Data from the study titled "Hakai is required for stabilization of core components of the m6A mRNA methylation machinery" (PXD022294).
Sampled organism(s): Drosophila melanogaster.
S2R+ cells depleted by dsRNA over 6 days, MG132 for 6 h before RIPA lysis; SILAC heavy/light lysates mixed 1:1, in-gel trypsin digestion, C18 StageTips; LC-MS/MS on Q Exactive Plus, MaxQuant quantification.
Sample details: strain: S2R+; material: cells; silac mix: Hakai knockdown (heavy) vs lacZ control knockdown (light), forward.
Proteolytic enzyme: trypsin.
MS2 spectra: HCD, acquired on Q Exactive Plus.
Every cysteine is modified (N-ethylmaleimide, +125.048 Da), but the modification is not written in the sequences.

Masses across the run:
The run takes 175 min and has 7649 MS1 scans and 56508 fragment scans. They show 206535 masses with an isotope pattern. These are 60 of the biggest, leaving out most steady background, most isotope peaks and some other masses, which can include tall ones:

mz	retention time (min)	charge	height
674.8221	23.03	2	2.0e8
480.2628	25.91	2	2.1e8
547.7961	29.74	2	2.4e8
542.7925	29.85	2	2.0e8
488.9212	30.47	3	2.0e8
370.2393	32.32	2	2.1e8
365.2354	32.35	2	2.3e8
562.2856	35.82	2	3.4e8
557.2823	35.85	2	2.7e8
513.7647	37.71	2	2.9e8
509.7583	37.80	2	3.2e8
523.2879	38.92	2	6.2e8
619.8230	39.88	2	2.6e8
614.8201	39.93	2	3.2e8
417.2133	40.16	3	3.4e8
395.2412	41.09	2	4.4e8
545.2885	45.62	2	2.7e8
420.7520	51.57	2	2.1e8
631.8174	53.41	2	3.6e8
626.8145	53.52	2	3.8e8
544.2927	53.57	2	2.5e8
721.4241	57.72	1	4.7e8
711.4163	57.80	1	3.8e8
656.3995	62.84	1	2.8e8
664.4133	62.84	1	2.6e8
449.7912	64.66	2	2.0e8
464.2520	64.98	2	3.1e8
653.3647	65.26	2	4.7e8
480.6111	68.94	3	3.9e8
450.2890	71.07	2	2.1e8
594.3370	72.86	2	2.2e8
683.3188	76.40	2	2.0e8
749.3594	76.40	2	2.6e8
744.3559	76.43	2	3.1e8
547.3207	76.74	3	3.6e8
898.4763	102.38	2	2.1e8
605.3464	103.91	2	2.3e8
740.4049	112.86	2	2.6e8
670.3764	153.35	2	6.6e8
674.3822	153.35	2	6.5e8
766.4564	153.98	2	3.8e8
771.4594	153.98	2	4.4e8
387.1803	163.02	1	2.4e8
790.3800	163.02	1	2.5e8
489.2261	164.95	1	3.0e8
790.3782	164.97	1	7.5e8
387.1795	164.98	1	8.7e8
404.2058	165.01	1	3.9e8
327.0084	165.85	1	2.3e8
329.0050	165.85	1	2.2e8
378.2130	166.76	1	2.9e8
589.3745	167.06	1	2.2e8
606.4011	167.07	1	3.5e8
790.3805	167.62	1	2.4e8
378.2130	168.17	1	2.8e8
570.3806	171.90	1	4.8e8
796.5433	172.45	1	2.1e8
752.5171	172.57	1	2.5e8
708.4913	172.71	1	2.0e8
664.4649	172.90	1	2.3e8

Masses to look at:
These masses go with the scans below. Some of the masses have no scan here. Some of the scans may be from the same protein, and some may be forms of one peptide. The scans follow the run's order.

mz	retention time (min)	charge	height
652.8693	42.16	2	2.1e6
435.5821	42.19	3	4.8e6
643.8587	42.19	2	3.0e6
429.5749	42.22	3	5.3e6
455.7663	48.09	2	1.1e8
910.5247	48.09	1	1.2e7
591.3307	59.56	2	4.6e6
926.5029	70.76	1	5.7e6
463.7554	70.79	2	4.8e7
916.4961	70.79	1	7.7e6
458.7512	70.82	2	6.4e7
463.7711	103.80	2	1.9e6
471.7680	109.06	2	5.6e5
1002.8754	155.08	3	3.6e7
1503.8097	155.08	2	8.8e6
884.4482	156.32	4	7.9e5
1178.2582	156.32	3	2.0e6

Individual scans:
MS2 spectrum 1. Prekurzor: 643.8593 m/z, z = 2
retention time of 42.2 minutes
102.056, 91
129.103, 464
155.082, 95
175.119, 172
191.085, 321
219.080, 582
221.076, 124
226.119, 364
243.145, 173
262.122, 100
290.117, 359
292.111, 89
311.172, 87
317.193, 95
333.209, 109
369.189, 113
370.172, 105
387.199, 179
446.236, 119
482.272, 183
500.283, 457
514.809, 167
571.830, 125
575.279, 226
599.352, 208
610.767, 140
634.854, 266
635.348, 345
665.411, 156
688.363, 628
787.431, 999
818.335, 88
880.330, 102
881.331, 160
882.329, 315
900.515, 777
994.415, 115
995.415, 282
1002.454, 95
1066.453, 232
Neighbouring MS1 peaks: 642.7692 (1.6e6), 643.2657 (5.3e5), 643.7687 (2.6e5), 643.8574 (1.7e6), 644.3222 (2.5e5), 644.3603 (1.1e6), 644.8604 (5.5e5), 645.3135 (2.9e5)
Rank 1: GSNKLVLEEAAR
Certainty: 99%
Fragment matches: {"787.431": "y7", "900.515": "y8", "688.363": "y6", "500.283": "b5", "635.348": "parent-NH3²⁺", "634.854": "parent-H2O²⁺", "575.279": "y5", "599.352": "b6", "482.272": "b5-H2O", "387.199": "b4", "243.145": "int NK", "175.119": "y1", "514.809": "y9²⁺", "571.830": "y10²⁺", "446.236": "y4", "369.189": "b4-H2O", "370.172": "b4-NH3", "317.193": "y3", "102.056": "immonium E"}

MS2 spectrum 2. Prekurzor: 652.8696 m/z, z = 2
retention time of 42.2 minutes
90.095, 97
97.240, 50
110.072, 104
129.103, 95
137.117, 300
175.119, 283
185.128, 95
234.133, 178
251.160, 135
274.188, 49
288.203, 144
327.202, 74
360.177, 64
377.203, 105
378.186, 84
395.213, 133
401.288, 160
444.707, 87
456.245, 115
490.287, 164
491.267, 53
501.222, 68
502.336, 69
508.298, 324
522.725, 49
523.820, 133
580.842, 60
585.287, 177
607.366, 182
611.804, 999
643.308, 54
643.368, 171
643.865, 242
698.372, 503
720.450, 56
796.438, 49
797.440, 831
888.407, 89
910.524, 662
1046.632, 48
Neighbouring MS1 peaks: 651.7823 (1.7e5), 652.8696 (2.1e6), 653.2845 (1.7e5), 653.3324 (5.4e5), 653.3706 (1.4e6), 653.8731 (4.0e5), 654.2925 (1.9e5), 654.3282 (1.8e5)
Rank 1: GSNK(+8.01)LVLEEAAR(+10.01)
Certainty: 99%
Fragment matches: {"797.440": "y7", "910.524": "y8", "698.372": "y6", "508.298": "b5", "643.865": "parent-H2O²⁺", "607.366": "b6", "585.287": "y5", "490.287": "b5-H2O", "251.160": "int NK(+8.01)", "523.820": "y9²⁺", "395.213": "b4", "456.245": "y4", "377.203": "b4-H2O", "185.128": "y1", "378.186": "b4-NH3", "327.202": "y3", "580.842": "y10²⁺", "720.450": "b7", "491.267": "b5-NH3", "1046.632": "y9"}

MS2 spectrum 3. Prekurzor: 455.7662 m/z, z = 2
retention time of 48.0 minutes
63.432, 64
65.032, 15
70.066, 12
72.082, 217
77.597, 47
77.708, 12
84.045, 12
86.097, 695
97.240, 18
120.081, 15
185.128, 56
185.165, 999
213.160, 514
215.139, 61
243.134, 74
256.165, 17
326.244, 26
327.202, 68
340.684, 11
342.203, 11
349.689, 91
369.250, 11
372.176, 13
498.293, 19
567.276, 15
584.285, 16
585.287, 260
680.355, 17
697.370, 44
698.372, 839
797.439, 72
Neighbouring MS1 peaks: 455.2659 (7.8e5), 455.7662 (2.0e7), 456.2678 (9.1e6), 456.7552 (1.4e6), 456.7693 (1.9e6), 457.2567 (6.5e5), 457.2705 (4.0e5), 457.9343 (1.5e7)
Relative to scan 2, this peptide measures about 394.21 Da lighter. Recurring here: that scan's y1, y3, y5, y6 and y7. Moved by the same mass: that scan's b6 to 213.160 (b2 here), b7 to 326.244 (b3 here).
Rank 1: LVLEEAAR(+10.01)
Certainty: 99%
Fragment matches: {"185.165": "a2", "698.372": "y6", "86.097": "immonium L/I", "213.160": "b2", "585.287": "y5", "72.082": "immonium V", "349.689": "y6²⁺", "243.134": "int LE", "797.439": "y7", "327.202": "y3", "215.139": "int LE-CO", "185.128": "y1", "326.244": "b3", "680.355": "y6-H2O", "256.165": "y2", "567.276": "y5-H2O", "372.176": "int LEE", "84.045": "immonium E-H2O", "342.203": "int VLE", "340.684": "y6-H2O²⁺"}

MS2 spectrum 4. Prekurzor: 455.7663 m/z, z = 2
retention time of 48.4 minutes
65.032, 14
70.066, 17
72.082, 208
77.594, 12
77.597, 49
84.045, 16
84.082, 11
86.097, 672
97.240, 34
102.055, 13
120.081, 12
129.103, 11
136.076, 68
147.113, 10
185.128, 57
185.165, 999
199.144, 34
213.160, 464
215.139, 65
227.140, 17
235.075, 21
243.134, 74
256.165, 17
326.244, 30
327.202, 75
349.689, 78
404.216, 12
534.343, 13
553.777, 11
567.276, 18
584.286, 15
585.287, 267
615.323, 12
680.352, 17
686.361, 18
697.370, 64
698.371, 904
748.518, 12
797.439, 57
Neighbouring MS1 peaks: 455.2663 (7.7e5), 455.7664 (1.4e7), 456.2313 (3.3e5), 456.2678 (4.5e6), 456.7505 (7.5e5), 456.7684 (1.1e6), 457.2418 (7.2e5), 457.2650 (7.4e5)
The same precursor as scan 3 and at about the same time. The peaks in common include scan 3's b3, y1, y2, y3, y5, y6, y6²⁺ and y7.
Rank 1: LVLEEAAR(+10.01)
Certainty: 99%
Fragment matches: {"185.165": "a2", "698.371": "y6", "86.097": "immonium L/I", "213.160": "b2", "585.287": "y5", "72.082": "immonium V", "349.689": "y6²⁺", "327.202": "y3", "243.134": "int LE", "215.139": "int LE-CO", "797.439": "y7", "185.128": "y1", "326.244": "b3", "567.276": "y5-H2O", "256.165": "y2", "84.045": "immonium E-H2O", "102.055": "immonium E"}

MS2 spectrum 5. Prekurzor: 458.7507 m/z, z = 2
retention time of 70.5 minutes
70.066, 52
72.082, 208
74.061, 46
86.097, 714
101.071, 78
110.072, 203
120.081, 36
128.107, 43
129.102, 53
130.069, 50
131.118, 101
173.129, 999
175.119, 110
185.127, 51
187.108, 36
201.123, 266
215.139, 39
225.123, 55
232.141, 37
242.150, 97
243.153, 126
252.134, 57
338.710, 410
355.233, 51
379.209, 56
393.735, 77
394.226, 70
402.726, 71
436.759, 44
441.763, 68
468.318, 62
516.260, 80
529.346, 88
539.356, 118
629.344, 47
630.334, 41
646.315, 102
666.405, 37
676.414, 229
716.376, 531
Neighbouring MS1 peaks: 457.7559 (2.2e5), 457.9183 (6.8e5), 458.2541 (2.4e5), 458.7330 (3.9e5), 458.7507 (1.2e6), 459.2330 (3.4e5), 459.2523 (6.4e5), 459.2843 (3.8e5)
Rank 1: TVSIICR
Certainty: 90%
Fragment matches: {"173.129": "a2", "86.097": "immonium L/I", "716.376": "y5", "201.123": "b2", "72.082": "immonium V", "175.119": "y1", "516.260": "y3", "629.344": "y4", "74.061": "a1", "187.108": "int VS"}

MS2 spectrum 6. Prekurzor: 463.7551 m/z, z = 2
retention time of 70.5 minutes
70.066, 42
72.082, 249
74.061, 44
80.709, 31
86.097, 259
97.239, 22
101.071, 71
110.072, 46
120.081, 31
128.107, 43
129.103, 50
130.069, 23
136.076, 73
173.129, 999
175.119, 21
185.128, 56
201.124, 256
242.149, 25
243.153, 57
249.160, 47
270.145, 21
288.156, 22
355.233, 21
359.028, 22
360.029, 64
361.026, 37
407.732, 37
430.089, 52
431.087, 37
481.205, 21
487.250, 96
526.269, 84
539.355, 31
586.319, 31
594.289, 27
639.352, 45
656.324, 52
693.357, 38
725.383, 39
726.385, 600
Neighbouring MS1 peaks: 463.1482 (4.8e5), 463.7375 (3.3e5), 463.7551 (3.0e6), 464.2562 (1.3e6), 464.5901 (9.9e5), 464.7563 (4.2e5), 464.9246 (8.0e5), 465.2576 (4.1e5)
Against scan 5, the neutral mass is about 10.01 Da heavier. Recurring here: scan 5's b2. Shifted by that mass: scan 5's y1 to 185.128, y3 to 526.269, y4 to 639.352, y5 to 726.385.
Rank 1: TVSIICR(+10.01)
Certainty: 95%
Fragment matches: {"173.129": "a2", "726.385": "y5", "86.097": "immonium L/I", "201.124": "b2", "72.082": "immonium V", "526.269": "y3", "185.128": "y1", "639.352": "y4", "74.061": "a1", "288.156": "b3", "270.145": "b3-H2O"}

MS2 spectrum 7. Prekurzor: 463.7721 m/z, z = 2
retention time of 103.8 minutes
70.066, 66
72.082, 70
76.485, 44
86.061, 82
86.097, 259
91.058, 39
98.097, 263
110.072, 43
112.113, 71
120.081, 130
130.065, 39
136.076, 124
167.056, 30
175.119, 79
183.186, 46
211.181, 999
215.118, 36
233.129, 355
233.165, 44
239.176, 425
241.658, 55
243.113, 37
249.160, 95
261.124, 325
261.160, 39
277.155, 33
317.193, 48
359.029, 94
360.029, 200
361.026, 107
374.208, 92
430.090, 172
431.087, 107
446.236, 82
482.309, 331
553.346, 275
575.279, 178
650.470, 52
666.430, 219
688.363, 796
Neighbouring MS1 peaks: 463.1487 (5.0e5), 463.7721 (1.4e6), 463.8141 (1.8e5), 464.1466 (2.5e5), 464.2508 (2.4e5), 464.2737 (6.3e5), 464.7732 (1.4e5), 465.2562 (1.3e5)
Against scan 1, this peptide measures about 360.17 Da lighter. Recurring here: scan 1's y1, y3, y4, y5 and y6. Shifted by that mass: scan 1's b6 to 239.176 (b2 here).
Rank 1: (+26.02)-LVLEEAAR
Certainty: 80%
Fragment matches: {"211.181": "a2", "688.363": "y6", "239.176": "b2", "86.097": "immonium L/I", "575.279": "y5", "446.236": "y4", "175.119": "y1", "112.113": "a1", "72.082": "immonium V", "317.193": "y3"}

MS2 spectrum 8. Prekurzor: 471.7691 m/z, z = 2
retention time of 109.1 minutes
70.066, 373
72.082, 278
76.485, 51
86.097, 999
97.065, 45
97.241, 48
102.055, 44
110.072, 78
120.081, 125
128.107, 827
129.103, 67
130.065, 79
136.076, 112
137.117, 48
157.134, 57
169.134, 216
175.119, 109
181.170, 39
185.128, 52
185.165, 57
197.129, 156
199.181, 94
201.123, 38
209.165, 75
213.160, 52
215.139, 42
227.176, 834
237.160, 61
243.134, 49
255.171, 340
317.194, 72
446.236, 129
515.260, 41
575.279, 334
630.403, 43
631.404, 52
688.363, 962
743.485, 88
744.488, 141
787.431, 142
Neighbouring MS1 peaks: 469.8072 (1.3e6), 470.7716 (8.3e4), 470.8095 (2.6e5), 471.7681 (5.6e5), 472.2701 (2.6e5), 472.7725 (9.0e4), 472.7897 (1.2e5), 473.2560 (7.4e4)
Relative to scan 1, the neutral mass is about 344.18 Da lighter. Shared peaks include that scan's y1, y3, y4, y5, y6 and y7. Shifted by that mass: scan 1's b6 to 255.171 (b2 here).
Rank 1: (+42.01)-LVLEEAAR
Certainty: 80%
Fragment matches: {"86.097": "immonium L/I", "688.363": "y6", "227.176": "a2", "128.107": "a1", "255.171": "b2", "575.279": "y5", "72.082": "immonium V", "787.431": "y7", "446.236": "y4", "175.119": "y1", "317.194": "y3", "237.160": "b2-H2O", "185.165": "int VL-CO", "213.160": "int VL", "243.134": "int LE", "102.055": "immonium E", "215.139": "int LE-CO"}

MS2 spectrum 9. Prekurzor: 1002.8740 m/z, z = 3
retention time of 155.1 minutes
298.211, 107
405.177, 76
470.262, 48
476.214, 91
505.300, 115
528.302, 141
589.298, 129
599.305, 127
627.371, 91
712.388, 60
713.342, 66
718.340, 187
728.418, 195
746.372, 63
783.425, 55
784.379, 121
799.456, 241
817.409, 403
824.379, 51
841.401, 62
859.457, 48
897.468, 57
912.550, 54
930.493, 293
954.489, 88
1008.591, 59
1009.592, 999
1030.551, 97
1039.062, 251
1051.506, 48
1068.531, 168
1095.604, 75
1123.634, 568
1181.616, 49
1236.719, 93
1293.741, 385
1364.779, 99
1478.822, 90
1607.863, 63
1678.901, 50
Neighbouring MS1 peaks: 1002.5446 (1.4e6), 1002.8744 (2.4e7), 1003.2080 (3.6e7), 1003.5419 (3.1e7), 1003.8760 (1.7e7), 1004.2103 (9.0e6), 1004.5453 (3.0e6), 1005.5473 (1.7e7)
Rank 1: AFADALEVIPSTLAENAGLNPIATVTELR(+10.01)
Certainty: 99%
Fragment matches: {"1009.592": "y9", "1123.634": "y10", "817.409": "b8", "1293.741": "y12", "930.493": "b9", "1039.062": "y20²⁺", "799.456": "y7", "728.418": "y6", "718.340": "b7", "528.302": "y4", "589.298": "b6", "599.305": "int PSTLAE", "505.300": "y9²⁺", "298.211": "y2", "1364.779": "y13", "1030.551": "y20-NH3²⁺", "1236.719": "y11", "627.371": "y5", "476.214": "b5", "1478.822": "y14", "405.177": "b4", "1095.604": "y21²⁺", "1607.863": "y15", "1678.901": "y16", "470.262": "int PSTLA"}

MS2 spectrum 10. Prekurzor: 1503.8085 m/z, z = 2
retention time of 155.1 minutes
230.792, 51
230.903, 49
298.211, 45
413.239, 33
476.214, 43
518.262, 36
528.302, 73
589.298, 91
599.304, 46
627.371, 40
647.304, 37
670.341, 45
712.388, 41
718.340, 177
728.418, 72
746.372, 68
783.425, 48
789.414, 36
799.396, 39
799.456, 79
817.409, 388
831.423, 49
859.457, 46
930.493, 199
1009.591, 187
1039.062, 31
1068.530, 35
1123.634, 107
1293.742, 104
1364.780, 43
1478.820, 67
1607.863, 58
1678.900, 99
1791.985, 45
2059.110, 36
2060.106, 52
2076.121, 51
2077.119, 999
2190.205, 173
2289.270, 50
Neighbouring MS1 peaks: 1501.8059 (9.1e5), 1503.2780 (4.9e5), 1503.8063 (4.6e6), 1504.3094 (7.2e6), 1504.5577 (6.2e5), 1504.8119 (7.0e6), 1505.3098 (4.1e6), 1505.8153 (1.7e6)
The same neutral mass as scan 9, in a different charge state and at about the same time. Recurring here: that scan's y9, y10, y12, y13, y14, y15, y16 and y20²⁺.
Rank 1: AFADALEVIPSTLAENAGLNPIATVTELR(+10.01)
Certainty: 99%
Fragment matches: {"2077.119": "y20", "817.409": "b8", "930.493": "b9", "1009.591": "y9", "718.340": "b7", "2190.205": "y21", "1123.634": "y10", "1293.742": "y12", "1678.900": "y16", "589.298": "b6", "799.456": "y7", "528.302": "y4", "728.418": "y6", "1478.820": "y14", "1607.863": "y15", "2060.106": "y20-NH3", "2289.270": "y22", "599.304": "int PSTLAE", "298.211": "y2", "1791.985": "y17", "476.214": "b5", "1364.780": "y13", "627.371": "y5", "799.396": "b8-H2O", "2059.110": "y20-H2O", "789.414": "a8", "413.239": "int ALEV", "1039.062": "y20²⁺"}

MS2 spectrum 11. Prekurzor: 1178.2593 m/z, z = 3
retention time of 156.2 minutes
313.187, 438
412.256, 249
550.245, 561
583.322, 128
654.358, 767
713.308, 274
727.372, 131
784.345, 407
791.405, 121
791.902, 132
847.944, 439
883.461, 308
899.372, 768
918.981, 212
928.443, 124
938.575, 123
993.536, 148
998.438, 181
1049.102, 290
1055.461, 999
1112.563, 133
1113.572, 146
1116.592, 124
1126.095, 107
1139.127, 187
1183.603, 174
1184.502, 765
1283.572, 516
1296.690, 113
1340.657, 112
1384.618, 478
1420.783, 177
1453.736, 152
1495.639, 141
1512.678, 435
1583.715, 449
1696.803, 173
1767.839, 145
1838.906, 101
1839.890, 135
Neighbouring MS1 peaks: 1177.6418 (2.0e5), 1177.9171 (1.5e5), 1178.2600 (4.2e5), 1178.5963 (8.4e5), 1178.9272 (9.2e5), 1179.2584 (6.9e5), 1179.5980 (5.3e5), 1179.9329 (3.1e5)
Rank 1: AQIVGGGAPEIEM(+15.99)ALQLAALAQTVEGVDAYCFR
Certainty: 99%
Fragment matches: {"1055.461": "y8", "899.372": "y6", "654.358": "b8", "1184.502": "y9", "550.245": "y3", "1283.572": "y10", "1384.618": "y11", "1583.715": "y13", "313.187": "b3", "1512.678": "y12", "784.345": "y5", "713.308": "y4", "412.256": "b4", "998.438": "y7", "1696.803": "y14", "1453.736": "b15", "993.536": "b11", "1767.839": "y15", "583.322": "b7", "1340.657": "b14"}

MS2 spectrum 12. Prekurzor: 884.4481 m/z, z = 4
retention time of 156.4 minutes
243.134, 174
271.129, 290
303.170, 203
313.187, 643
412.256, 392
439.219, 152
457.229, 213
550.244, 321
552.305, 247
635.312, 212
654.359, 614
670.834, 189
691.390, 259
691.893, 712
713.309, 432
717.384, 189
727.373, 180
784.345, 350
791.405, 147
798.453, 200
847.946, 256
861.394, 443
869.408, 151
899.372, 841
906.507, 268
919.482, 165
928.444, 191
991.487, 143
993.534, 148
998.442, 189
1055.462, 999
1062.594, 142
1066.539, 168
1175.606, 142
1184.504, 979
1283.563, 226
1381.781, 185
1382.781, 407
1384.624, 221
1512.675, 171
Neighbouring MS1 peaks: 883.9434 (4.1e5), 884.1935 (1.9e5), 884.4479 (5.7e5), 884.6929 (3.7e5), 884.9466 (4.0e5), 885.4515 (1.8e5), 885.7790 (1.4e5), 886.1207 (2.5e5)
Rank 1: AQIVGGGAPEIEM(+15.99)ALQLAALAQTVEGVDAYCFR picked at isotope +2
Certainty: 90%
Fragment matches: {"1055.462": "y8", "1184.504": "y9", "899.372": "y6", "313.187": "b3", "654.359": "b8", "713.309": "y4", "412.256": "b4", "784.345": "y5", "550.244": "y3", "1283.563": "y10", "1384.624": "y11", "998.442": "y7", "243.134": "int EI", "1512.675": "y12", "993.534": "b11"}

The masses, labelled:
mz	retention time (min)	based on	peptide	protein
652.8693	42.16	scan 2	GSNK(+8.01)LVLEEAAR(+10.01)	CCT4
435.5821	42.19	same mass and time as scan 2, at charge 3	GSNK(+8.01)LVLEEAAR(+10.01)	CCT4
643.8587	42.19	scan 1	GSNKLVLEEAAR	CCT4
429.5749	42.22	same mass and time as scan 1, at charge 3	GSNKLVLEEAAR	CCT4
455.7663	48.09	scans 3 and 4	LVLEEAAR(+10.01)	CCT4
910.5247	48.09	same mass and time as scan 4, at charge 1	LVLEEAAR(+10.01)	CCT4
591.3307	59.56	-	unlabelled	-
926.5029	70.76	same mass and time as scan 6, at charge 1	TVSIICR(+10.01)	CCT4
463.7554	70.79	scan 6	TVSIICR(+10.01)	CCT4
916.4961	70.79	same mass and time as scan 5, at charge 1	TVSIICR	CCT4
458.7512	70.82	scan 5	TVSIICR	CCT4
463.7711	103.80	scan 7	(+26.02)-LVLEEAAR (uncertain)	CCT4, if the peptide is right
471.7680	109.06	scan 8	(+42.01)-LVLEEAAR (uncertain)	CCT4, if the peptide is right
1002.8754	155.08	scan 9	AFADALEVIPSTLAENAGLNPIATVTELR(+10.01)	CCT4
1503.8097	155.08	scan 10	AFADALEVIPSTLAENAGLNPIATVTELR(+10.01)	CCT4
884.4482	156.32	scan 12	AQIVGGGAPEIEM(+15.99)ALQLAALAQTVEGVDAYCFR picked at isotope +2	CCT4
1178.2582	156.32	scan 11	AQIVGGGAPEIEM(+15.99)ALQLAALAQTVEGVDAYCFR	CCT4

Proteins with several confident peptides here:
- Scans 1, 2, 3, 4, 5, 6, 9, 10, 11 and 12: 5 peptides of T-complex protein 1 subunit delta (CCT4, Q9VK69). These scans cover residues 378-396 and 413-474 of its 533 residues. Scans 7 and 8 may belong here too.